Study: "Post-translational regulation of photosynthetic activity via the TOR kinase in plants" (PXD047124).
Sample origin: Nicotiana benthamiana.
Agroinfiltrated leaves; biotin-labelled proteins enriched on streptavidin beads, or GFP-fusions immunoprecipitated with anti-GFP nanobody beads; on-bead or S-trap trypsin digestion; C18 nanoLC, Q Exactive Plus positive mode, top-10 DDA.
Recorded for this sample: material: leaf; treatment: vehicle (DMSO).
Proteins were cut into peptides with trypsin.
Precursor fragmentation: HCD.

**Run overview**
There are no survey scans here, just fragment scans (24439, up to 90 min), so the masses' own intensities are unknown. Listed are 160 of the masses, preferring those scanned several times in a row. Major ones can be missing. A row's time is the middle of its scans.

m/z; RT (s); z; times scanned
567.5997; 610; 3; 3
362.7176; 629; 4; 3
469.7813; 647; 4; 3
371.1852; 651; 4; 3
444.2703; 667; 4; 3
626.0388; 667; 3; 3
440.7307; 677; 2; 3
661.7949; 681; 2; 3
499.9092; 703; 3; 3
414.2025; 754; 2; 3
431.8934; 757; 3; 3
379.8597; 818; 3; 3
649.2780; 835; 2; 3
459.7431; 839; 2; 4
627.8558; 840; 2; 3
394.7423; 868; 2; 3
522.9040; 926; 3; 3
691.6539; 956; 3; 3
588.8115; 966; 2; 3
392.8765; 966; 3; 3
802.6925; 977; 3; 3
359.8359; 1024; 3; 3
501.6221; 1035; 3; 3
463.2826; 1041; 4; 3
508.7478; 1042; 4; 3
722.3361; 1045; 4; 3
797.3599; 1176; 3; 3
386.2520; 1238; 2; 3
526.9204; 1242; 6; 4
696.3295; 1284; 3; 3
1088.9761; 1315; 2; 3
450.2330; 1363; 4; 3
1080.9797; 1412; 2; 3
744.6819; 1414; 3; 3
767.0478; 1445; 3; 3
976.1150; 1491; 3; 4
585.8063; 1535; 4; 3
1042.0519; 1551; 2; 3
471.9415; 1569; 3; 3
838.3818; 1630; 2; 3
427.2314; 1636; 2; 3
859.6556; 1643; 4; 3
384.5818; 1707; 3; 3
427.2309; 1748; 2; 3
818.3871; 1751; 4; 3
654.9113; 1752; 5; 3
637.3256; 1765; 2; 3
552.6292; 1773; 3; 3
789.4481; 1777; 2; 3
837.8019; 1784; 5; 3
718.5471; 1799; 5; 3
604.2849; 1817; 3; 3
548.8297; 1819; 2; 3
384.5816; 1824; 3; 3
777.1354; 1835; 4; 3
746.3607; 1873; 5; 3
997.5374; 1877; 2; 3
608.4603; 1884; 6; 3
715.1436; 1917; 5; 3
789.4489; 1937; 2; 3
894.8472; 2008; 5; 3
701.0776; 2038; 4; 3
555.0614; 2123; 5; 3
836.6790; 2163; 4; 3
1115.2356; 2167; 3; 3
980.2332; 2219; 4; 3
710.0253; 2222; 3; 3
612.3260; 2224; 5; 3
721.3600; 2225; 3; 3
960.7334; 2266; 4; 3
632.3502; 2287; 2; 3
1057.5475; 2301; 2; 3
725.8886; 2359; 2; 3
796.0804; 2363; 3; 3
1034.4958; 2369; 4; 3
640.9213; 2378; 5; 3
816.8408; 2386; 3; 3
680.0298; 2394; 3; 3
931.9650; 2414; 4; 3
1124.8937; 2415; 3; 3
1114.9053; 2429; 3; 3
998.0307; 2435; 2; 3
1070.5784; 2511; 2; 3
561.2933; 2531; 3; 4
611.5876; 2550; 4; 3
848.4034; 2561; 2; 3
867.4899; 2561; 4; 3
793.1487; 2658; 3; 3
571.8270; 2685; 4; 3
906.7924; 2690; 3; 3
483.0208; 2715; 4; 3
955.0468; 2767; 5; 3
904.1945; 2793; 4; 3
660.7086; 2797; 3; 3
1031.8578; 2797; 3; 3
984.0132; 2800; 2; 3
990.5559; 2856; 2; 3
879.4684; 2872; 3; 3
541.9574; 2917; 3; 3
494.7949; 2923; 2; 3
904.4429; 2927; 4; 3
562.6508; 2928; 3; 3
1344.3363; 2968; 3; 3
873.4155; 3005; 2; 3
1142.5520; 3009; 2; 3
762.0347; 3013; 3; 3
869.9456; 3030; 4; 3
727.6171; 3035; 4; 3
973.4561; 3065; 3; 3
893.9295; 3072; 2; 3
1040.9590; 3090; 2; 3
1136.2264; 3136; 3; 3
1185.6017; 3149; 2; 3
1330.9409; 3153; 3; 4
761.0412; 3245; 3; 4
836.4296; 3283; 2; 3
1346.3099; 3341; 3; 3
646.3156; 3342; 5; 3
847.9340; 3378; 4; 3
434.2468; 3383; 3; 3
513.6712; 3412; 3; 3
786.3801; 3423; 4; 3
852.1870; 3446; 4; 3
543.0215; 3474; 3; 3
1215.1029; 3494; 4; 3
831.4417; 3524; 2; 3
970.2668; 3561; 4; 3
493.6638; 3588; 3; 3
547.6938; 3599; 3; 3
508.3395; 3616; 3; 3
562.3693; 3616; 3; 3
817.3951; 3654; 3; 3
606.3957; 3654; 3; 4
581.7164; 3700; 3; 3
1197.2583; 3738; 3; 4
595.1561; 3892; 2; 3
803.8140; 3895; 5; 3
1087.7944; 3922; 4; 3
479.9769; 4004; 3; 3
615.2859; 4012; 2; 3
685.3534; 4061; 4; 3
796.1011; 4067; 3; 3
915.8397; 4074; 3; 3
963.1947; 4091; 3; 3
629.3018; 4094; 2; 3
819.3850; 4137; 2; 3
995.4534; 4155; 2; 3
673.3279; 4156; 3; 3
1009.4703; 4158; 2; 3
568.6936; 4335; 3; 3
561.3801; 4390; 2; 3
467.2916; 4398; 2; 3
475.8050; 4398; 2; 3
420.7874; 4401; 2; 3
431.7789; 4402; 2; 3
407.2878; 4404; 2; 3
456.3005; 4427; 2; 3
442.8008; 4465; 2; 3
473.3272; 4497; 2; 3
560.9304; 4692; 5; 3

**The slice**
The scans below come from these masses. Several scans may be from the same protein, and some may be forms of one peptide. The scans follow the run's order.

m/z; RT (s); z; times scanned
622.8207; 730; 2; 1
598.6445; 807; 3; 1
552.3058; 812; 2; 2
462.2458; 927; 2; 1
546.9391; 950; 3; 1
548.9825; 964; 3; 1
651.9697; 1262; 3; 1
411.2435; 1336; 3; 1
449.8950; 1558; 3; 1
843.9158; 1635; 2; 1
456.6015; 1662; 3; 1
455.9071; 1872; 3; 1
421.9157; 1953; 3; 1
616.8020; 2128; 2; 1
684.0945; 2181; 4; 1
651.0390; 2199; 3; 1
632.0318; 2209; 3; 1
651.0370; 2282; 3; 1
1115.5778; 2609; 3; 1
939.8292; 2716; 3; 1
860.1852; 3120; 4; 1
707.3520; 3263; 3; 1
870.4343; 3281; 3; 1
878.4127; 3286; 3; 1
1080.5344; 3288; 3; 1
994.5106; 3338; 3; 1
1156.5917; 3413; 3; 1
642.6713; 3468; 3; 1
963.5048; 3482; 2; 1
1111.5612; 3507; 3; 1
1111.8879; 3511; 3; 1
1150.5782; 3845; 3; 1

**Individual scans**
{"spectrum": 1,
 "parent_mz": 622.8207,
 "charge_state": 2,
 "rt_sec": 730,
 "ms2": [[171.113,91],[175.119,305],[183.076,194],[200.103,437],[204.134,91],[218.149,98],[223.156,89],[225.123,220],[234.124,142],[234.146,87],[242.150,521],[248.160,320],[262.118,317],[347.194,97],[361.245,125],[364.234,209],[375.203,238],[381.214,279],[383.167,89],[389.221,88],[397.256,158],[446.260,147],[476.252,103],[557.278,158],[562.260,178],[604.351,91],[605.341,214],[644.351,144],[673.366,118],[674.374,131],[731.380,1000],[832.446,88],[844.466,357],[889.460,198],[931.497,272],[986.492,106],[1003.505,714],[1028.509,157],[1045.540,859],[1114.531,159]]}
Call: AQNSISNNIQR, near certain, 99%
From: Probable 3-hydroxyacyl-CoA dehydrogenase B0272.3 (LOC104249790, A0A1U7YKG8, Nicotiana sylvestris)
Explained peaks: y1 175.119; b2-NH3 183.076; b2 200.103; internal IQ 242.150; b4-H2O 383.167; y5 644.351; y6 731.380; y7 844.466; y8 931.497; y9-NH3 1028.509; y9 1045.540

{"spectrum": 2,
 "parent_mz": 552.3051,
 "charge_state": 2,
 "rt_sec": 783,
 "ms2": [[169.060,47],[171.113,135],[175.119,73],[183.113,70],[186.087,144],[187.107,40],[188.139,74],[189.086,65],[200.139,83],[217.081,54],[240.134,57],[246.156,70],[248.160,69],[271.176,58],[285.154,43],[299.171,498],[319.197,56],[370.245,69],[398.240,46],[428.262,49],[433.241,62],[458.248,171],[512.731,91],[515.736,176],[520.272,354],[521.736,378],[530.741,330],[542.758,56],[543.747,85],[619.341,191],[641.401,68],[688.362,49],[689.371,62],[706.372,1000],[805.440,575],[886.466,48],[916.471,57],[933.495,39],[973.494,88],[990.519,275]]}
Call: LGQVSVSNATK, near certain, 99%
From: Citrate synthase, glyoxysomal (LOC107815303, A0AC58TKB5, Nicotiana tabacum)
Explained peaks: b2 171.113; internal GQ 186.087; internal VS 187.107; y2 248.160; a3 271.176; internal GQV 285.154; b3 299.171; y3 319.197; a4 370.245; b4 398.240; y4 433.241; y9-H2O++ 458.248; y5 520.272; y6 619.341; y7-H2O 688.362; y7 706.372; y8 805.440; y9-NH3 916.471; y9 933.495; y10-NH3 973.494; y10 990.519

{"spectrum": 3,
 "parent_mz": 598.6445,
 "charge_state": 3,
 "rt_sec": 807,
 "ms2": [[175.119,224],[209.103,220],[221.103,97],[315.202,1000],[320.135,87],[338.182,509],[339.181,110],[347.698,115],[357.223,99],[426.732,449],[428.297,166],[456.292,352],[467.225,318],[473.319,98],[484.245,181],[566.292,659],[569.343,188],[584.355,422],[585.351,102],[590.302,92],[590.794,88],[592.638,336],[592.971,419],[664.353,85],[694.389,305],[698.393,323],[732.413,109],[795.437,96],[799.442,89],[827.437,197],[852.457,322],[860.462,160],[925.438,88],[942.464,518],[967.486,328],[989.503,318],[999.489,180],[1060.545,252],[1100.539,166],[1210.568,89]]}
Call: RISVQNEDGTKVEYR, near certain, 99%
From: Fibrillarin 2 (fib2, Q1EI36, Nicotiana benthamiana)
Explained peaks: y1 175.119; y2 338.182; y5-NH3++ 339.181; y5++ 347.698; b3 357.223; y7++ 426.732; a4 428.297; b4 456.292; y3 467.225; y8++ 484.245; y4 566.292; b5 584.355; prec-H2O+++ 592.638; prec-NH3+++ 592.971; b12++ 664.353; y5 694.389; b6 698.393; y6 795.437; a7 799.442; b7 827.437; y7 852.457; b8-NH3 925.438; b8 942.464; y8 967.486; b9 999.489; b10 1100.539; y10 1210.568

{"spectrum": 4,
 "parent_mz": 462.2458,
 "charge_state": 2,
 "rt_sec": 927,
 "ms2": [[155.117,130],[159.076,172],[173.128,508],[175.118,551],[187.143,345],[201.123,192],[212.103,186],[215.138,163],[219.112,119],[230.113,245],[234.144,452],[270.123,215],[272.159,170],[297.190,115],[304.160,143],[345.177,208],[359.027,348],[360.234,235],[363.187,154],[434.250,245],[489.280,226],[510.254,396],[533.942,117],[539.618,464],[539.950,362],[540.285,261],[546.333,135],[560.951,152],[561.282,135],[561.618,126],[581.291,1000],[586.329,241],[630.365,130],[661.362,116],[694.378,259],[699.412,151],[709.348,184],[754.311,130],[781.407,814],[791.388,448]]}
Call: AASLAFESK, near certain, 99%
From: ATP-dependent (S)-NAD(P)H-hydrate dehydratase isoform X1 (LOC107801700, A0AC58SKW5, Nicotiana tabacum)
Explained peaks: b3-H2O 212.103; b3 230.113; y2 234.144; internal ASL 272.159; y3-H2O 345.177; y3 363.187; y4 510.254; y5 581.291; y6 694.378; y7 781.407

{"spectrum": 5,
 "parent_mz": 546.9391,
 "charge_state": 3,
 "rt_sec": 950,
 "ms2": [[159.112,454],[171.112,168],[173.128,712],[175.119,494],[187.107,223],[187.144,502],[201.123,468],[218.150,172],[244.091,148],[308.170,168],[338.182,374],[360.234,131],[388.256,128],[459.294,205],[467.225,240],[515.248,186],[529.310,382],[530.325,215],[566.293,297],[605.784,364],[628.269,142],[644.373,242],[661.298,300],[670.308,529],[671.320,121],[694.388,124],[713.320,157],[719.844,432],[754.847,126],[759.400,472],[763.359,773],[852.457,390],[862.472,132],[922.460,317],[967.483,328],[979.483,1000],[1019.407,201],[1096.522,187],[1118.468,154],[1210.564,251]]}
Against scan 3, the neutral mass is about 155.12 Da lighter. Shared peaks include scan 3's y1, y2, y3, y4, y5, y7, y8 and y10.
Call: ISVQ[Deamidated]NEDGTKVEYR, near certain, 98%
From: Fibrillarin 2 (fib2, Q1EI36, Nicotiana benthamiana)
Explained peaks: internal SV-CO 159.112; a2 173.128; y1 175.119; internal SV 187.107; b2 201.123; internal Q[Deamidated]N 244.091; y2 338.182; y3 467.225; y4 566.293; y10++ 605.784; y11-H2O++ 661.298; y11++ 670.308; y5 694.388; y12++ 719.844; y13-NH3++ 754.847; y13++ 763.359; y7 852.457; y8 967.483; y9 1096.522; y10 1210.564

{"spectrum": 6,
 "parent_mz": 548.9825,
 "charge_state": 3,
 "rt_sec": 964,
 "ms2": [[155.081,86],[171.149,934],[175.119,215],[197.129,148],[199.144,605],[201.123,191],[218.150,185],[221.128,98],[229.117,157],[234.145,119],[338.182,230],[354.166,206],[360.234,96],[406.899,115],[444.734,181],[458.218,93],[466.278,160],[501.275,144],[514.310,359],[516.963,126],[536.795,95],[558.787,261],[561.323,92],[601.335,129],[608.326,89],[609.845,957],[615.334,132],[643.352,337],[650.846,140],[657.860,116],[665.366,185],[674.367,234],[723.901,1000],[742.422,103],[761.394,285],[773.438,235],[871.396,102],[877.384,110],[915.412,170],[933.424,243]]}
Call: VVVEPHRHGGVFIAK, near certain, 99%
From: Fibrillarin 2 (fib2, Q1EI36, Nicotiana benthamiana)
Explained peaks: a2 171.149; b2 199.144; y2-NH3 201.123; y2 218.150; internal VE 229.117; y10++ 561.323; y11-NH3++ 601.335; y11++ 609.845; b6-H2O 643.352; b12++ 657.860; y12-H2O++ 665.366; y12++ 674.367; y13++ 723.901; y14++ 773.438

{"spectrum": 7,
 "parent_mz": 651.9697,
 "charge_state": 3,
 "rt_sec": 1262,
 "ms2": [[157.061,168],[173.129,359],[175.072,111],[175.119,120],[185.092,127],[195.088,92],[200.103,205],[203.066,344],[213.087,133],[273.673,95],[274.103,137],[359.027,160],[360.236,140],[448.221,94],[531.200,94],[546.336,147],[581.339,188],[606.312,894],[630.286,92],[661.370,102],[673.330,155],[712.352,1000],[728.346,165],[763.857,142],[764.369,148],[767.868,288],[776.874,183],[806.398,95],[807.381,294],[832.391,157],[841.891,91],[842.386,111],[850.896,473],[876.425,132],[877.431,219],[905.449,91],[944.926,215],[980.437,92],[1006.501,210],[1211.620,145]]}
Call: SDAQEPDPEGRVPQWDK, very likely, 90%
From: Thylakoid lumenal 29 kDa protein, chloroplastic (LOC104249444, A0A1U7YJA5, Nicotiana sylvestris)
Explained peaks: a2 175.072; internal PD-CO 185.092; internal AQ 200.103; b2 203.066; internal PD 213.087; b3 274.103; y3 448.221; b5 531.200; y10++ 606.312; y5 673.330; y12++ 712.352; y13-H2O++ 767.868; y13++ 776.874; y14-NH3++ 832.391; y15++ 876.425; y10 1211.620

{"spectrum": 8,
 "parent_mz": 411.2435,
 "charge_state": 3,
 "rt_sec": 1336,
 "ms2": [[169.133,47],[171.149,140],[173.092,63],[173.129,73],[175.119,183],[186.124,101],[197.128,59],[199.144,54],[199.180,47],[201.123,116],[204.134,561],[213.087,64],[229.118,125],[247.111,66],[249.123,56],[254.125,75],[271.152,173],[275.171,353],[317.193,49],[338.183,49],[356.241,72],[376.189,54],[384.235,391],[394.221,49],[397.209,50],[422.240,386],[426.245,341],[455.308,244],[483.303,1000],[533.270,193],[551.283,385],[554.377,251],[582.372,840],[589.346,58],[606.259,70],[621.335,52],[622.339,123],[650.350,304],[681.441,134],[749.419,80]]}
Call: NRLVVVEFAGK, near certain, 99%
From: Thioredoxin-like protein CDSP32, chloroplastic (LOC104220822, A0A1U7VUN9, Nicotiana sylvestris)
Explained peaks: internal VV-CO 171.149; y2-H2O 186.124; internal VV 199.144; internal VE-CO 201.123; y2 204.134; internal VE 229.118; b2-NH3 254.125; b2 271.152; y3 275.171; a3 356.241; internal VEF 376.189; b3 384.235; y4 422.240; a4 455.308; b4 483.303; y5-H2O 533.270; y5 551.283; a5 554.377; b5 582.372; y6 650.350; b6 681.441; y7 749.419

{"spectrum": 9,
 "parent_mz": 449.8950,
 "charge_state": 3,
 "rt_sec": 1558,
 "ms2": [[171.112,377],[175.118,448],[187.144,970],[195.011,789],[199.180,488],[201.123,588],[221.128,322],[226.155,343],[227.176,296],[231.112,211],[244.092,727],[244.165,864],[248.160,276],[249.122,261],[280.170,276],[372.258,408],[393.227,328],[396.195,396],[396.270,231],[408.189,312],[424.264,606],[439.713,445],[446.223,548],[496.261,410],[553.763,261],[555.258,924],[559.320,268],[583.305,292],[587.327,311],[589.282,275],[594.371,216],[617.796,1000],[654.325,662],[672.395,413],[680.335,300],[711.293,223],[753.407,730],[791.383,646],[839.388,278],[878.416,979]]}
Call: IGADLSHVFC[Carbamidomethyl]TK, near certain, 99%
From: ATP-dependent (S)-NAD(P)H-hydrate dehydratase isoform X1 (LOC107801700, A0AC58SKW5, Nicotiana tabacum)
Explained peaks: b2 171.112; internal GAD 244.092; y2 248.160; y6++ 396.195; y3 408.189; y7++ 439.713; y9++ 553.763; y4 555.258; y10++ 589.282; y11++ 617.796; y5 654.325; y6 791.383; y7 878.416

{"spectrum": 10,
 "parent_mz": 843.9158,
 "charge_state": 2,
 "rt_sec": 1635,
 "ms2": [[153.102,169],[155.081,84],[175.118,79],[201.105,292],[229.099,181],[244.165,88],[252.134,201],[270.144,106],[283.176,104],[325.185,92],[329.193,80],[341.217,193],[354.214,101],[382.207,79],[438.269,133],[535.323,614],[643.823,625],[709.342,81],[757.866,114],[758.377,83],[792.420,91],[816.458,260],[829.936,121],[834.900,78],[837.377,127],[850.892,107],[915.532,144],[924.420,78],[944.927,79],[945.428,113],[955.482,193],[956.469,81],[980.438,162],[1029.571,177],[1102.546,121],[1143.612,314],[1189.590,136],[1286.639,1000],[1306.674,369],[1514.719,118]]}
Call: ATPMPSFYQEPPPPK, near certain, 99%
From: Histone H1-I-like isoform X1 (LOC104248804, A0A1U7YXH1, Nicotiana sylvestris)
Explained peaks: b2-H2O 155.081; internal PM-CO 201.105; internal PM 229.099; y2 244.165; b3-H2O 252.134; b3 270.144; y3 341.217; y4 438.269; y5 535.323; y11++ 643.823; y12++ 709.342; y13++ 757.866; y7 792.420; prec-H2O++ 834.900; y8 955.482; y9 1102.546; y10 1189.590; y11 1286.639; y13 1514.719

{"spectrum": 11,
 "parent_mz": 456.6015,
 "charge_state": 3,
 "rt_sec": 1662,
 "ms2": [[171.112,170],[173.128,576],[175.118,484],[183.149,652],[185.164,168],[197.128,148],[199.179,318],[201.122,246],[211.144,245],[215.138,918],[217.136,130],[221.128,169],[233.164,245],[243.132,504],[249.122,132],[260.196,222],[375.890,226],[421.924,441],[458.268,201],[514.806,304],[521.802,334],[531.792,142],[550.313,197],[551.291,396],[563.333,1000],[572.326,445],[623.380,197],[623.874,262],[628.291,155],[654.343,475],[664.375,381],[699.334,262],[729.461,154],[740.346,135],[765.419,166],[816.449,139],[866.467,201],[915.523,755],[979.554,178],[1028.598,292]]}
Call: IEPLGEAREILK, near certain, 99%
From: Glyoxysomal fatty acid beta-oxidation multifunctional protein MFP-a (LOC104220198, A0A1U7VWJ8, Nicotiana sylvestris)
Explained peaks: a2 215.138; b2 243.132; y2 260.196; y10+++ 375.890; y8++ 458.268; y9++ 514.806; y10++ 563.333; y6 729.461; b8 866.467; y8 915.523; y9 1028.598

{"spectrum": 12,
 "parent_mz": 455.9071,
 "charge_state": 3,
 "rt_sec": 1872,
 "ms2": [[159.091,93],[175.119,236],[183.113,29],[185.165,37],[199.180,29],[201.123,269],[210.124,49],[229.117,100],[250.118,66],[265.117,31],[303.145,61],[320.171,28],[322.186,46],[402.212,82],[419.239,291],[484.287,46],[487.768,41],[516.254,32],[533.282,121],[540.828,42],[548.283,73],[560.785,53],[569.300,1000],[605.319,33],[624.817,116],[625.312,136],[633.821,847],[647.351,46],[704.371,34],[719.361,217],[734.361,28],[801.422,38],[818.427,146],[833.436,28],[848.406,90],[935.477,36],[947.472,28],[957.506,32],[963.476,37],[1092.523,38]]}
Call: VEYRVWNPFR, near certain, 99%
From: Fibrillarin 2 (fib2, Q1EI36, Nicotiana benthamiana)
Explained peaks: Imm-W 159.091; y1 175.119; a2 201.123; y3++ 210.124; b2 229.117; internal YR 320.171; y2 322.186; y3-NH3 402.212; y3 419.239; y7++ 487.768; y4-NH3 516.254; y4 533.282; b4 548.283; y8-NH3++ 560.785; y8++ 569.300; internal YRVW 605.319; y9-H2O++ 624.817; y9-NH3++ 625.312; y9++ 633.821; b5 647.351; y5 719.361; y6 818.427; b6 833.436; b7 947.472; y7-NH3 957.506

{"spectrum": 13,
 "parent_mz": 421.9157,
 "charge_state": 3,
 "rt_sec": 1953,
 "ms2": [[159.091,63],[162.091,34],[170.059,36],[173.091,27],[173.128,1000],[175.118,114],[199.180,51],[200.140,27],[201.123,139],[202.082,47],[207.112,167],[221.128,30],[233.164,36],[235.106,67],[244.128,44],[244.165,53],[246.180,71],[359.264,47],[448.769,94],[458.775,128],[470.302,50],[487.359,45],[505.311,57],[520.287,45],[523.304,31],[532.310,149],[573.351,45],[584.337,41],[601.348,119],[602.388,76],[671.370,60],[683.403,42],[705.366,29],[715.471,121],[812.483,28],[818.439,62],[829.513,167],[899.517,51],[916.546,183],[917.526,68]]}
Call: SLFSNLDKIVK, near certain, 99%
From: Probable 3-hydroxyacyl-CoA dehydrogenase B0272.3 (LOC104249790, A0A1U7YKG8, Nicotiana sylvestris)
Explained peaks: a2 173.128; b2 201.123; internal SN 202.082; internal FS-CO 207.112; internal FS 235.106; internal DK 244.128; y2 246.180; y3 359.264; y8++ 458.775; y4 487.359; y9-H2O++ 523.304; y9++ 532.310; y5 602.388; y6 715.471; y7-NH3 812.483; y7 829.513; y8-NH3 899.517; y8 916.546

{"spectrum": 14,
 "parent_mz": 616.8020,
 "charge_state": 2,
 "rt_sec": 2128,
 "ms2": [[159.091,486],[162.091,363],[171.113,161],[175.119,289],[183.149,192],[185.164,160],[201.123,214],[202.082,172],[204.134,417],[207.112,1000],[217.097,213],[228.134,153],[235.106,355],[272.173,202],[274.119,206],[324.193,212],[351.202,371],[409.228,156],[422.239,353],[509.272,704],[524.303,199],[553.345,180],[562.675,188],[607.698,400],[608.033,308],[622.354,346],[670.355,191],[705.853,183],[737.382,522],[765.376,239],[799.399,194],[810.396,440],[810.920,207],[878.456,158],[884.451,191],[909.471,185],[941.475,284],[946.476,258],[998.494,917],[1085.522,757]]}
Call: FSGGFDISAFGK, near certain, 99%
From: Glyoxysomal fatty acid beta-oxidation multifunctional protein MFP-a (LOC104220198, A0A1U7VWJ8, Nicotiana sylvestris)
Explained peaks: internal IS 201.123; internal SGG 202.082; y2 204.134; a2 207.112; b2-H2O 217.097; b2 235.106; b3-H2O 274.119; y3 351.202; y4 422.239; y5 509.272; y6 622.354; y7 737.382; y8 884.451; y9 941.475; y10 998.494; y11 1085.522

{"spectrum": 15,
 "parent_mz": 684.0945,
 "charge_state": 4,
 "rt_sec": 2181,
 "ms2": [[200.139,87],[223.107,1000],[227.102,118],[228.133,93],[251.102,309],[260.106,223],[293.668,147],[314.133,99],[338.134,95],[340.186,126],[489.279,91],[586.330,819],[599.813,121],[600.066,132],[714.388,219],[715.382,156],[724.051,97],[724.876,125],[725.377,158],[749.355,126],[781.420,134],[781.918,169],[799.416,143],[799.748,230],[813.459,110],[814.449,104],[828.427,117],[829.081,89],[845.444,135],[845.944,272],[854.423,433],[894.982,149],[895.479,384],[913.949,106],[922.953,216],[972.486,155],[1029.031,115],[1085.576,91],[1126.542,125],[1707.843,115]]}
Call: SYSPELIVHPILEESYSIRDEEK, very likely, 90%
From: ATP-dependent (S)-NAD(P)H-hydrate dehydratase isoform X1 (LOC107801700, A0AC58SKW5, Nicotiana tabacum)
Explained peaks: a2 223.107; internal PE 227.102; b2 251.102; internal SPE 314.133; b3 338.134; internal PEL 340.186; y20++++ 599.813; y20++++ isotope 600.066; y18+++ 724.051; y12++ 749.355; y20+++ 799.416; y20+++ isotope 799.748; y21+++ 828.427; y14++ 854.423; y15-H2O++ 913.949; y15++ 922.953; y16++ 972.486; y17++ 1029.031; y18++ 1085.576; y9 1126.542; y14 1707.843

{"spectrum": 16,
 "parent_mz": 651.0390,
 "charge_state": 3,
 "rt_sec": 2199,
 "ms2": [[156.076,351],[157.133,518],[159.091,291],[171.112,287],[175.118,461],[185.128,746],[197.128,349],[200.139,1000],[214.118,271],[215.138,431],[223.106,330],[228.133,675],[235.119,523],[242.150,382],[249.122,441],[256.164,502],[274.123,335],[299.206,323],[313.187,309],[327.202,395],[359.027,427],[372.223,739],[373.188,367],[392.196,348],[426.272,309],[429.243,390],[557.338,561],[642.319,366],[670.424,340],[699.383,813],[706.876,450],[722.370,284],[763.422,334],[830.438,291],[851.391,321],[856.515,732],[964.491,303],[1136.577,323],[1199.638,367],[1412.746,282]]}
Call: LAAAVLGGVDDIWIK[Carbamidomethyl]PGAK, likely, 65%; else LAAAVLGGVDDIWIKPGAK[Carbamidomethyl], long shot, 5%
Same sequence; the site is what is uncertain.
From: Fibrillarin 2 (fib2, Q1EI36, Nicotiana benthamiana), if the peptide is right
Explained peaks, assuming the first: a2 157.133; Imm-W 159.091; b2 185.128; y2-H2O 200.139; internal AAA 214.118; internal LGG 228.133; internal AAV 242.150; b3 256.164; a4 299.206; internal AAAV 313.187; b4 327.202; y4 372.223; b5 426.272; y5 557.338; y6 670.424; y13++ 706.876; y14++ 763.422; y10 1199.638; y13 1412.746

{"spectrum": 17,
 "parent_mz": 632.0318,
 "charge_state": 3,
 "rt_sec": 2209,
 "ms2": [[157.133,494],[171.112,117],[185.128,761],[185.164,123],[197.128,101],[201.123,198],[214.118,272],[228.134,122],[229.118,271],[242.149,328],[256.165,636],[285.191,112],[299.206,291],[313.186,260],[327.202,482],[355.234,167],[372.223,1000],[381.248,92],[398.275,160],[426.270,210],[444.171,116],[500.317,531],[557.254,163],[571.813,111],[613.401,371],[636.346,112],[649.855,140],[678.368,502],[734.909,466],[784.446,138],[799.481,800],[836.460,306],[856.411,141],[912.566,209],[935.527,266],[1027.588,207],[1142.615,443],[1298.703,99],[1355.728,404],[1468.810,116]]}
Call: LAAAVLGGVDDIWIKPGAK, near certain, 99%
From: Fibrillarin 2 (fib2, Q1EI36, Nicotiana benthamiana)
Explained peaks: a2 157.133; internal AV 171.112; b2 185.128; y2-NH3 201.123; internal AAA 214.118; internal LGG 228.134; internal DI 229.118; y5-NH3++ 242.149; b3 256.165; a4 299.206; internal AAAV 313.186; b4 327.202; internal AAVL 355.234; y4 372.223; a5 398.275; b5 426.270; y5 500.317; y10++ 571.813; y6 613.401; y12++ 649.855; y13++ 678.368; y14++ 734.909; y15++ 784.446; y7 799.481; y8 912.566; y9 1027.588; y10 1142.615; y12 1298.703; y13 1355.728; y14 1468.810

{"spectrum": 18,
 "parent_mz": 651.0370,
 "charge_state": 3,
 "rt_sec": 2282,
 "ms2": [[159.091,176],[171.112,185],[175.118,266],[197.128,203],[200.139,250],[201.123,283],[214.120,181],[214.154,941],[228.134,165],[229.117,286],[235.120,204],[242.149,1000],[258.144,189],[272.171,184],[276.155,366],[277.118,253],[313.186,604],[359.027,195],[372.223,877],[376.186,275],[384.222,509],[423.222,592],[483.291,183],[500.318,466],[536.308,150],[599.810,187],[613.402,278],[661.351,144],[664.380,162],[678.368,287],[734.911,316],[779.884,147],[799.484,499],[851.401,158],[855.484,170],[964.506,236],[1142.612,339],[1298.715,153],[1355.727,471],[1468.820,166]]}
Against scan 17, the neutral mass is about 57.02 Da heavier. Recurring here: that scan's y6, y7, y10, y12, y13, y13++, y14 and y14++. Moved by the same mass: that scan's b2 to 242.149, b3 to 313.186, b4 to 384.222, b5 to 483.291.
Call: [Carbamidomethyl]-LAAAVLGGVDDIWIKPGAK, very likely, 85%
From: Fibrillarin 2 (fib2, Q1EI36, Nicotiana benthamiana)
Explained peaks: Imm-W 159.091; b1 171.112; y2-H2O 200.139; y2-NH3 201.123; a2 214.154; internal LGG 228.134; internal DI 229.117; b2 242.149; y3-NH3 258.144; b3 313.186; y4 372.223; b4 384.222; b5 483.291; y5 500.318; y6 613.402; y13++ 678.368; y14++ 734.911; y7 799.484; y17++ 855.484; y10 1142.612; y12 1298.715; y13 1355.727; y14 1468.820

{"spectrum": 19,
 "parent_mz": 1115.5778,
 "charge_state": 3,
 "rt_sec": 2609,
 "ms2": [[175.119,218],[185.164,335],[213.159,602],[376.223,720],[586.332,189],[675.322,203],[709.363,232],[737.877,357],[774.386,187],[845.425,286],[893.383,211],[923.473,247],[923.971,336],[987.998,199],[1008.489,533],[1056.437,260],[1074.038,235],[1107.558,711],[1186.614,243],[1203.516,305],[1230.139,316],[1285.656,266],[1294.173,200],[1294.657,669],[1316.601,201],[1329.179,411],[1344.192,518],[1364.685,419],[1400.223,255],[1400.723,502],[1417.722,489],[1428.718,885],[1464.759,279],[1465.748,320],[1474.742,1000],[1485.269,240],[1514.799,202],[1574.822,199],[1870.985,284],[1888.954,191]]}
Call: VLYLGAASGTTVSHVSDLVGPGGVVYAVEFSHR, near certain, 99%
From: Fibrillarin 2 (fib2, Q1EI36, Nicotiana benthamiana)
Explained peaks: y1 175.119; a2 185.164; b2 213.159; b3 376.223; y5 675.322; y13++ 709.363; y14++ 737.877; y6 774.386; y7 845.425; y8 1008.489; y9 1107.558; y25++ 1285.656; y26++ 1329.179; y27++ 1364.685; b29++ 1400.223; b29++ isotope 1400.723; y13 1417.722; y29++ 1428.718; b30-H2O++ 1464.759; y14 1474.742; y30++ 1485.269; b19 1870.985; y18 1888.954

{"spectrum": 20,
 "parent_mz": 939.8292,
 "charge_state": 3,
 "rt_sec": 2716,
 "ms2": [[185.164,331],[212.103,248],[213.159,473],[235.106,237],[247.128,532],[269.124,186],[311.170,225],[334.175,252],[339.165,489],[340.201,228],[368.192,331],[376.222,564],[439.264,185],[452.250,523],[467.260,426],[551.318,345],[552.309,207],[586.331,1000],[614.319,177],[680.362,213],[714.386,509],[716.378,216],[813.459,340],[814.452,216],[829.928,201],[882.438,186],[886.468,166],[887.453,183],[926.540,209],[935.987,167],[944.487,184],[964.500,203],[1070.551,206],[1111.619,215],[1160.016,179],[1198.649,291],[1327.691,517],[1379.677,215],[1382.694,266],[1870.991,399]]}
Compared with scan 19, the neutral mass is about 527.25 Da lighter. Recurring here: scan 19's b2, b3 and b19.
Call: VLYLGAASGTTVSHVSDLVGPGGVVYAVE, very likely, 90%
From: Fibrillarin 2 (fib2, Q1EI36, Nicotiana benthamiana)
Explained peaks: a2 185.164; internal GPG 212.103; b2 213.159; y2 247.128; internal GPGG 269.124; internal VGPG 311.170; internal YLG 334.175; b3 376.222; b9-H2O 814.452; b17++ 829.928; b18++ 886.468; b19++ 935.987; b20++ 964.500; b19 1870.991

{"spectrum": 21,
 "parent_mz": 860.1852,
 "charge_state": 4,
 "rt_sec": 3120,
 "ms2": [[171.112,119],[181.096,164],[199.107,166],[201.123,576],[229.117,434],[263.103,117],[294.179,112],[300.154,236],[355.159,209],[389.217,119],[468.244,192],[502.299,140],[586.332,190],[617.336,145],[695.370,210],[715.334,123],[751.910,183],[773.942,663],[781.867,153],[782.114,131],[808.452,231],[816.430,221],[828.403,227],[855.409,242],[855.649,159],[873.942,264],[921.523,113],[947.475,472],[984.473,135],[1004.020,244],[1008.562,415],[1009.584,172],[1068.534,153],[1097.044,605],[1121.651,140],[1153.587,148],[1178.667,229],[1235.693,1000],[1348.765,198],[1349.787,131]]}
Call: DLASAEQLSSQIGELFDEPQIYRIDHYLGK isolated at M+2, very likely, 90%
From: Glucose-6-phosphate 1-dehydrogenase (NbG6PDH-Cyto, F2Z9R1, Nicotiana benthamiana)
Explained peaks: internal IG 171.112; a2 201.123; b2 229.117; internal FD 263.103; b3 300.154; internal EPQ 355.159; internal EPQI 468.244; y5 617.336; b7 715.334; y12++ 751.910; y13++ 816.430; b8 828.403; prec-NH3++++ 855.409; y14++ 873.942; y15++ 947.475; b10-H2O 984.473; y16++ 1004.020; y17++ 1068.534; y18++ 1097.044; y19++ 1153.587

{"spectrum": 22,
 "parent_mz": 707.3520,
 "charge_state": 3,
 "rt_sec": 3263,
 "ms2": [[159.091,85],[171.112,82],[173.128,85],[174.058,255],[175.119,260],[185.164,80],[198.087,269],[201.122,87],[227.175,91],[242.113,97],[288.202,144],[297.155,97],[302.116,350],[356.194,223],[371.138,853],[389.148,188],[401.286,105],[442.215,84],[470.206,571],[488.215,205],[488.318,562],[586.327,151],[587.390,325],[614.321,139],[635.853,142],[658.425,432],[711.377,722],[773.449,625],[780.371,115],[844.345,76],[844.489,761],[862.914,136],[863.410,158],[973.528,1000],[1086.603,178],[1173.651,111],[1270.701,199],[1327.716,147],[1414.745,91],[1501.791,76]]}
Call: [Acetyl]-MQSVMSSGPSLEADAVSILR, near certain, 99%
From: ATP-dependent (S)-NAD(P)H-hydrate dehydratase isoform X1 (LOC107801700, A0AC58SKW5, Nicotiana tabacum)
Explained peaks: internal AV 171.112; internal SL-CO 173.128; b1 174.058; y1 175.119; internal SL 201.122; internal IL 227.175; internal SGP 242.113; y2 288.202; b2 302.116; b3-H2O 371.138; b3 389.148; y3 401.286; b4-H2O 470.206; b4 488.215; y4 488.318; y5 587.390; y12++ 635.853; y6 658.425; y7 773.449; y8 844.489; y9 973.528; y10 1086.603; y11 1173.651; y12 1270.701; y13 1327.716; y14 1414.745; y15 1501.791

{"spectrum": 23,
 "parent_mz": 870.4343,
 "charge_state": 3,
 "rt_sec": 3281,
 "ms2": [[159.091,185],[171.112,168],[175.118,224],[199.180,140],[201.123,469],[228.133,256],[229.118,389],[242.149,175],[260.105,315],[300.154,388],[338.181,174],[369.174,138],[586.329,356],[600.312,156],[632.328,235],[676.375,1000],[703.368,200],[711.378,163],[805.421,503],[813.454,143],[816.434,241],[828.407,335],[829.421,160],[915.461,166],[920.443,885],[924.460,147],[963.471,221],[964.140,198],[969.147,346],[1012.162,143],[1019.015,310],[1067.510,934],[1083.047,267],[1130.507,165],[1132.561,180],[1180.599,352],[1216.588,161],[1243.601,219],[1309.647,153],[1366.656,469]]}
Call: DLASAEQLSSQIGELFDEPQIYR, very likely, 90%
From: Glucose-6-phosphate 1-dehydrogenase (NbG6PDH-Cyto, F2Z9R1, Nicotiana benthamiana)
Explained peaks: internal IG 171.112; y1 175.118; a2 201.123; b2 229.118; internal QL 242.149; b3 300.154; y2 338.181; b4-H2O 369.174; y5 676.375; y6 805.421; b8 828.407; y7 920.443; y8 1067.510; y9 1180.599; b12 1243.601; y10 1309.647; y11 1366.656

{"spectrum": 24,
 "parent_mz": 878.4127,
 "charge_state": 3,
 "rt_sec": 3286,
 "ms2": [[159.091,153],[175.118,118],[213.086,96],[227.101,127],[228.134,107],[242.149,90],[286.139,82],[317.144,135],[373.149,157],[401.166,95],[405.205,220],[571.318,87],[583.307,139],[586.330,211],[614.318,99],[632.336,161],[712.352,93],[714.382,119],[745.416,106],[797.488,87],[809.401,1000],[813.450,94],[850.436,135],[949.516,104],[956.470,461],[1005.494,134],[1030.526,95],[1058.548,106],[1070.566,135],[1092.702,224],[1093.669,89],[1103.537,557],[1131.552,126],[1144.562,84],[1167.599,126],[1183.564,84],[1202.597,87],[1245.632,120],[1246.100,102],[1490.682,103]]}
Call: AWDWSQSGLLGDDVFFPESTFTK, very likely, 90%
From: Lipase-like PAD4 (LOC104226434, A0A1U7WPY0, Nicotiana sylvestris)
Explained peaks: Imm-W 159.091; internal PE 227.101; internal LGD 286.139; b3 373.149; internal LGDD 401.166; y7++ 405.205; y5 583.307; y6 712.352; y7 809.401; y8 956.470; y9 1103.537; y10 1202.597

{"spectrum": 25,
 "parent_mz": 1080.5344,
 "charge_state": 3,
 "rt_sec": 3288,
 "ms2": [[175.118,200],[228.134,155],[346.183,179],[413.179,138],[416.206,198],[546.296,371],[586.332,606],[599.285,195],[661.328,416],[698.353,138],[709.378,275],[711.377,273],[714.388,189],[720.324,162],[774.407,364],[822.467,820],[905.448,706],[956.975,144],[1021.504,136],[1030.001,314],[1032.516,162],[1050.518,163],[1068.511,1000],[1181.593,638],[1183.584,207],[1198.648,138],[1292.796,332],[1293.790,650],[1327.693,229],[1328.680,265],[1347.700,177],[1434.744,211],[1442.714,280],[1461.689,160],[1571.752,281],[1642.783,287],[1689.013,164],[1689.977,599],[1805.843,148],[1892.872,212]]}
Call: MAGRPPVLPSNNLSYAENFLYMLDSLGNR, near certain, 99%
From: Citrate synthase, glyoxysomal (LOC107815303, A0AC58TKB5, Nicotiana tabacum)
Explained peaks: y1 175.118; internal NL 228.134; y3 346.183; internal PSNN 413.179; b4 416.206; y5 546.296; y6 661.328; b7 709.378; y7 774.407; b8 822.467; y8 905.448; b19++ 1030.001; y9 1068.511; y10 1181.593; b13 1347.700; b14 1434.744; y12 1442.714; y13 1571.752; y14 1642.783; y15 1805.843; y16 1892.872

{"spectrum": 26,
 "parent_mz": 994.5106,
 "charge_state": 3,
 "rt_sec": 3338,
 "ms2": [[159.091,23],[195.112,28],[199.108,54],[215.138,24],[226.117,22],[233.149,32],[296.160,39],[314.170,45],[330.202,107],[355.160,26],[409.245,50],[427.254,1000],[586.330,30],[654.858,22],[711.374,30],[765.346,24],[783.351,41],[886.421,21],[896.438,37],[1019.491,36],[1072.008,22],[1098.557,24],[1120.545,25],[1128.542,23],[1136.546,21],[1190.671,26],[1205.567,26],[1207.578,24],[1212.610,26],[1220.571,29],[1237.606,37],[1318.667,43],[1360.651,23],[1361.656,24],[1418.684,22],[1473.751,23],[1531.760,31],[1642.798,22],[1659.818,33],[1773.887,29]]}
Call: GPAEADELLQNVGYVQTHGYIWIPPTL, very likely, 90%
From: Glucose-6-phosphate 1-dehydrogenase (NbG6PDH-Cyto, F2Z9R1, Nicotiana benthamiana)
Explained peaks: Imm-W 159.091; internal PP 195.112; internal PT 199.108; y2-H2O 215.138; b3 226.117; y2 233.149; internal PPT 296.160; y3 330.202; b4 355.160; y4-H2O 409.245; y4 427.254; b8-H2O 765.346; b8 783.351; b9 896.438; b20++ 1072.008; b21++ 1128.542; b12-NH3 1220.571; b12 1237.606

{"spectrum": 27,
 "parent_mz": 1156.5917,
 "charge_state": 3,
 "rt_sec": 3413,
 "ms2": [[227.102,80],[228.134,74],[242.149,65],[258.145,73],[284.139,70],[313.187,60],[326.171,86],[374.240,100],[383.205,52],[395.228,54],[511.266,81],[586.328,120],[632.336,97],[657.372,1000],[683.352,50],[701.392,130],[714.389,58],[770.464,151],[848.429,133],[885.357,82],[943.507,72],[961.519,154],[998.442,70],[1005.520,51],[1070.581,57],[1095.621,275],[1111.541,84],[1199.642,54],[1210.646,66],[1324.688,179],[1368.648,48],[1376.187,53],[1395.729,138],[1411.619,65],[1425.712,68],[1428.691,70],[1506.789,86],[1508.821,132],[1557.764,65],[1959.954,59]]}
Call: QLAVMSAFIGPDQDATEALLANDPEVLPWVQK isolated at M+1, very likely, 90%
From: a variant or close relative of Thylakoid lumenal 29 kDa protein, chloroplastic (LOC104249444, A0A1U7YJA5, Nicotiana sylvestris)
Explained peaks: internal PE 227.102; internal VQ 228.134; b2 242.149; y2-NH3 258.145; internal PW 284.139; b3 313.187; internal PEV 326.171; y3 374.240; internal PWV 383.205; b4-NH3 395.228; internal PWVQ 511.266; y5 657.372; b7-H2O 683.352; y6 770.464; b8 848.429; b9-H2O 943.507; b9 961.519; y9 1095.621; y10 1210.646; y11 1324.688; y12 1395.729; y13 1508.821

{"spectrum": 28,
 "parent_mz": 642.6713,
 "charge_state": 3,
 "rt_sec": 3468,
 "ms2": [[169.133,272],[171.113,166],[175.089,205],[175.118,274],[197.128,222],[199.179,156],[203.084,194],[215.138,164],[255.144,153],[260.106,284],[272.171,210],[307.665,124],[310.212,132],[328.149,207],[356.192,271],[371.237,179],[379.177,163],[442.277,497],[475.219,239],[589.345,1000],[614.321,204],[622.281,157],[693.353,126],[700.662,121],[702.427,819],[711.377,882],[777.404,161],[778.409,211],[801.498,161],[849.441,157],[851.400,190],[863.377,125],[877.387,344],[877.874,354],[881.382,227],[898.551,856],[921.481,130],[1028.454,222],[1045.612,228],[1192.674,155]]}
Call: AMGFPTEFFPVLFAVPR, near certain, 99%
From: Citrate synthase, glyoxysomal (LOC107815303, A0AC58TKB5, Nicotiana tabacum)
Explained peaks: internal PV-CO 169.133; internal AV 171.113; a2 175.089; y1 175.118; internal PV 197.128; b2 203.084; y2-NH3 255.144; b3 260.106; y2 272.171; internal PVL 310.212; internal PTE 328.149; y3 371.237; y4 442.277; internal FPTE 475.219; y5 589.345; internal PTEFF 622.281; y6 702.427; y7 801.498; b8-H2O 863.377; b8 881.382; y8 898.551; b9 1028.454; y9 1045.612; y10 1192.674

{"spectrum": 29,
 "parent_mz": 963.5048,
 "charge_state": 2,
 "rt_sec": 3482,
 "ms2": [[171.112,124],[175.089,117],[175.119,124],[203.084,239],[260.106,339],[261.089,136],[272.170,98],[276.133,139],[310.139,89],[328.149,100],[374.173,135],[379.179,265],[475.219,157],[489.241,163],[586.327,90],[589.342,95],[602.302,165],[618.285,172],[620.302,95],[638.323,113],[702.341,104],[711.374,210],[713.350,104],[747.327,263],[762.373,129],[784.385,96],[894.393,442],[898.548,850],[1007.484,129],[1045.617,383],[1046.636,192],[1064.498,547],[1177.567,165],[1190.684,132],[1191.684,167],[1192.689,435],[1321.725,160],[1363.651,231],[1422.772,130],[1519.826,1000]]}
The same neutral mass as scan 28, in a different charge state and at about the same time. Shared peaks include scan 28's b2, b3, y1, y2, y5, y8, y9 and y10.
Call: AMGFPTEFFPVLFAVPR, near certain, 99%
From: Citrate synthase, glyoxysomal (LOC107815303, A0AC58TKB5, Nicotiana tabacum)
Explained peaks: internal AV 171.112; a2 175.089; y1 175.119; b2 203.084; b3 260.106; y2 272.170; internal PTE-H2O 310.139; internal PTE 328.149; internal FPTE 475.219; y5 589.342; y8 898.548; y9 1045.617; y10 1192.689; y11 1321.725; y12 1422.772; y13 1519.826

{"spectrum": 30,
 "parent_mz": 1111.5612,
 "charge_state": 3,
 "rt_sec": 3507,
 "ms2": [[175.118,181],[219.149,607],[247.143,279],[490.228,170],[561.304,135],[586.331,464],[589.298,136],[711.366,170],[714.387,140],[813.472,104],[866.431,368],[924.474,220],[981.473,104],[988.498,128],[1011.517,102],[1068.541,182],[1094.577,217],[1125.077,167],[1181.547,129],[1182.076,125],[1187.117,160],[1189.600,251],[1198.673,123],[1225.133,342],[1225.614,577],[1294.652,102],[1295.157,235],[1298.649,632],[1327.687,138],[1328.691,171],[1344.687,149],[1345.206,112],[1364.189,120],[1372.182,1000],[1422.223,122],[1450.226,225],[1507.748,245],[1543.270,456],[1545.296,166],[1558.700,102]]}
Call: FVADGVFFAELNEVLTRELAEDGYSGVEVR isolated at M+1, near certain, 99%
From: 40S ribosomal protein S3-1 (LOC104232752, A0A1U7XCY5, Nicotiana sylvestris)
Explained peaks: y1 175.118; a2 219.149; b2 247.143; b5 490.228; a6 561.304; b6 589.298; y8 866.431; y9 981.473; y18++ 1011.517; y19++ 1068.541; y20++ 1125.077; y11 1181.547; y21++ 1189.600; y22++ 1225.133; y12 1294.652; y23++ 1298.649; y24++ 1372.182; y26++ 1450.226; y27++ 1507.748; y28++ 1543.270

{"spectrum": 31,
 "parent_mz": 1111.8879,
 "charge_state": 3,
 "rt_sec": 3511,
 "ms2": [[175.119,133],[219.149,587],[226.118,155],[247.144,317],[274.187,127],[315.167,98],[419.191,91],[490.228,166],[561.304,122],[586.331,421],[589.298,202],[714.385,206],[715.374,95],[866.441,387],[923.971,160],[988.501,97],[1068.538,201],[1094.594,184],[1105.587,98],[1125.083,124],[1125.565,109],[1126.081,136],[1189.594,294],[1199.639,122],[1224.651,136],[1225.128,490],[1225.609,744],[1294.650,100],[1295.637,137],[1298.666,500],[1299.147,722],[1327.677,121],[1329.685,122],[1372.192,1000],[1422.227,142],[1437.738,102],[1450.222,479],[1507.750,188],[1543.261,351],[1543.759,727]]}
Call: FVADGVFFAELNEVLTRELAEDGYSGVEVR isolated at M+2, very likely, 90%
From: 40S ribosomal protein S3-1 (LOC104232752, A0A1U7XCY5, Nicotiana sylvestris)
Explained peaks: y1 175.119; a2 219.149; b2 247.144; y2 274.187; y6-NH3++ 315.167; internal DGVF 419.191; b5 490.228; a6 561.304; b6 589.298; y8 866.441; y19++ 1068.538; y20++ 1125.083; y21++ 1189.594; y22++ 1225.128; y12 1294.650; y23++ 1298.666; y24++ 1372.192; y26++ 1450.222; y27++ 1507.750; y28++ 1543.261; y28++ isotope 1543.759

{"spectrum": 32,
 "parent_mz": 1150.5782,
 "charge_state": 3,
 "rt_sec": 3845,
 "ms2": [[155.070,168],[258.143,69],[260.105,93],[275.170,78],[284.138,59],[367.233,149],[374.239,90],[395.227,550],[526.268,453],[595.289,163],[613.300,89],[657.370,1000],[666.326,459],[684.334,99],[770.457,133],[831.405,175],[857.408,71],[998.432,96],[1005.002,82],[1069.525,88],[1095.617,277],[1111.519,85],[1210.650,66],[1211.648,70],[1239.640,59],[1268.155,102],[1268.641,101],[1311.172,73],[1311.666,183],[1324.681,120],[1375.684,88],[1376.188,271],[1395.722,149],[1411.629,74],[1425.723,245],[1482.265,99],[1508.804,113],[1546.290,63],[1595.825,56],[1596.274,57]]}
Call: [Gln->pyro-Glu]-QLAVMSAFIGPDQDATEALLANDPEVLPWVQK, very likely, 90%
From: a variant or close relative of Thylakoid lumenal 29 kDa protein, chloroplastic (LOC104249444, A0A1U7YJA5, Nicotiana sylvestris)
Explained peaks: y2-NH3 258.143; y2 275.170; internal PW 284.138; a4 367.233; y3 374.239; b4 395.227; b5 526.268; b6-H2O 595.289; b6 613.300; y5 657.370; b7-H2O 666.326; b7 684.334; y6 770.457; b8 831.405; y9 1095.617; y10 1210.650; y10 isotope 1211.648; y11 1324.681; y12 1395.722; y13 1508.804

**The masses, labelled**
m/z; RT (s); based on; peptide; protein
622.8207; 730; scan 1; AQNSISNNIQR; Probable 3-hydroxyacyl-CoA dehydrogenase B0272.3 (A0A1U7YKG8)
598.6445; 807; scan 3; RISVQNEDGTKVEYR; fib2
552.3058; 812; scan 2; LGQVSVSNATK; Citrate synthase, glyoxysomal (A0AC58TKB5)
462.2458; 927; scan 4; AASLAFESK; ATP-dependent (S)-NAD(P)H-hydrate dehydratase isoform X1 (A0AC58SKW5)
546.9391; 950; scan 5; ISVQ[Deamidated]NEDGTKVEYR; fib2
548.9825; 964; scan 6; VVVEPHRHGGVFIAK; fib2
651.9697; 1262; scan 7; SDAQEPDPEGRVPQWDK; Thylakoid lumenal 29 kDa protein, chloroplastic (A0A1U7YJA5)
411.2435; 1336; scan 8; NRLVVVEFAGK; Thioredoxin-like protein CDSP32, chloroplastic (A0A1U7VUN9)
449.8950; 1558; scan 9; IGADLSHVFC[Carbamidomethyl]TK; ATP-dependent (S)-NAD(P)H-hydrate dehydratase isoform X1 (A0AC58SKW5)
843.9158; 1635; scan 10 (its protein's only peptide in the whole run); ATPMPSFYQEPPPPK; Histone H1-I-like isoform X1 (A0A1U7YXH1) (rests on one peptide)
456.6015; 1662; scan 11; IEPLGEAREILK; Glyoxysomal fatty acid beta-oxidation multifunctional protein MFP-a (A0A1U7VWJ8)
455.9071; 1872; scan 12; VEYRVWNPFR; fib2
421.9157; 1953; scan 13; SLFSNLDKIVK; Probable 3-hydroxyacyl-CoA dehydrogenase B0272.3 (A0A1U7YKG8)
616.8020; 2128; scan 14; FSGGFDISAFGK; Glyoxysomal fatty acid beta-oxidation multifunctional protein MFP-a (A0A1U7VWJ8)
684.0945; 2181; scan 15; SYSPELIVHPILEESYSIRDEEK; ATP-dependent (S)-NAD(P)H-hydrate dehydratase isoform X1 (A0AC58SKW5)
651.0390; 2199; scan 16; LAAAVLGGVDDIWIK[Carbamidomethyl]PGAK (uncertain); fib2, if the peptide is right
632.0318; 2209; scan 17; LAAAVLGGVDDIWIKPGAK; fib2
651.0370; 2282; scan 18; [Carbamidomethyl]-LAAAVLGGVDDIWIKPGAK; fib2
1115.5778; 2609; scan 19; VLYLGAASGTTVSHVSDLVGPGGVVYAVEFSHR; fib2
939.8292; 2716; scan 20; VLYLGAASGTTVSHVSDLVGPGGVVYAVE; fib2
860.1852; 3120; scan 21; DLASAEQLSSQIGELFDEPQIYRIDHYLGK isolated at M+2; NbG6PDH-Cyto
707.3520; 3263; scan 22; [Acetyl]-MQSVMSSGPSLEADAVSILR; ATP-dependent (S)-NAD(P)H-hydrate dehydratase isoform X1 (A0AC58SKW5)
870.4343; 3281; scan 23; DLASAEQLSSQIGELFDEPQIYR; NbG6PDH-Cyto
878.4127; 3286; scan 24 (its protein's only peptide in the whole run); AWDWSQSGLLGDDVFFPESTFTK; Lipase-like PAD4 (A0A1U7WPY0) (rests on one peptide)
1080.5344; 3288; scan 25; MAGRPPVLPSNNLSYAENFLYMLDSLGNR; Citrate synthase, glyoxysomal (A0AC58TKB5)
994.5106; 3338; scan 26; GPAEADELLQNVGYVQTHGYIWIPPTL; NbG6PDH-Cyto
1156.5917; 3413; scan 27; QLAVMSAFIGPDQDATEALLANDPEVLPWVQK isolated at M+1; a variant or close relative of Thylakoid lumenal 29 kDa protein, chloroplastic (A0A1U7YJA5)
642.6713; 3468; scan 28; AMGFPTEFFPVLFAVPR; Citrate synthase, glyoxysomal (A0AC58TKB5)
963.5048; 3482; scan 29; AMGFPTEFFPVLFAVPR; Citrate synthase, glyoxysomal (A0AC58TKB5)
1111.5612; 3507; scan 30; FVADGVFFAELNEVLTRELAEDGYSGVEVR isolated at M+1; 40S ribosomal protein S3-1 (A0A1U7XCY5)
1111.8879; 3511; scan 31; FVADGVFFAELNEVLTRELAEDGYSGVEVR isolated at M+2; 40S ribosomal protein S3-1 (A0A1U7XCY5)
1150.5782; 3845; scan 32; [Gln->pyro-Glu]-QLAVMSAFIGPDQDATEALLANDPEVLPWVQK; a variant or close relative of Thylakoid lumenal 29 kDa protein, chloroplastic (A0A1U7YJA5)

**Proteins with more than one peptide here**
- Scans 1 and 13: 2 peptides of Probable 3-hydroxyacyl-CoA dehydrogenase B0272.3 (LOC104249790, A0A1U7YKG8, Nicotiana sylvestris). These scans cover residues 43-53 and 100-110 of its 296 residues.
- Scans 2, 25, 28 and 29: 3 peptides of Citrate synthase, glyoxysomal (LOC107815303, A0AC58TKB5, Nicotiana tabacum). These scans cover residues 239-267, 428-444 and 493-503 of its 511 residues.
- Scans 3, 5, 6, 12, 17, 18, 19 and 20: 7 peptides of Fibrillarin 2 (fib2, Q1EI36, Nicotiana benthamiana). These scans cover residues 76-90, 112-132 and 135-186 of its 314 residues. Scan 16 may belong here too.
- Scans 4, 9, 15 and 22: 4 peptides of ATP-dependent (S)-NAD(P)H-hydrate dehydratase isoform X1 (LOC107801700, A0AC58SKW5, Nicotiana tabacum). These scans cover residues 41-60, 101-112, 120-142 and 331-339 of its 362 residues.
- Scans 7, 27 and 32: 2 peptides of Thylakoid lumenal 29 kDa protein, chloroplastic (LOC104249444, A0A1U7YJA5, Nicotiana sylvestris) or of its close relatives.
- Scans 11 and 14: 2 peptides of Glyoxysomal fatty acid beta-oxidation multifunctional protein MFP-a (LOC104220198, A0A1U7VWJ8, Nicotiana sylvestris). These scans cover residues 64-75 and 221-232 of its 725 residues.
- Scans 21, 23 and 26: 3 peptides of Glucose-6-phosphate 1-dehydrogenase (NbG6PDH-Cyto, F2Z9R1, Nicotiana benthamiana). These scans cover residues 183-212 and 485-511 of its 511 residues.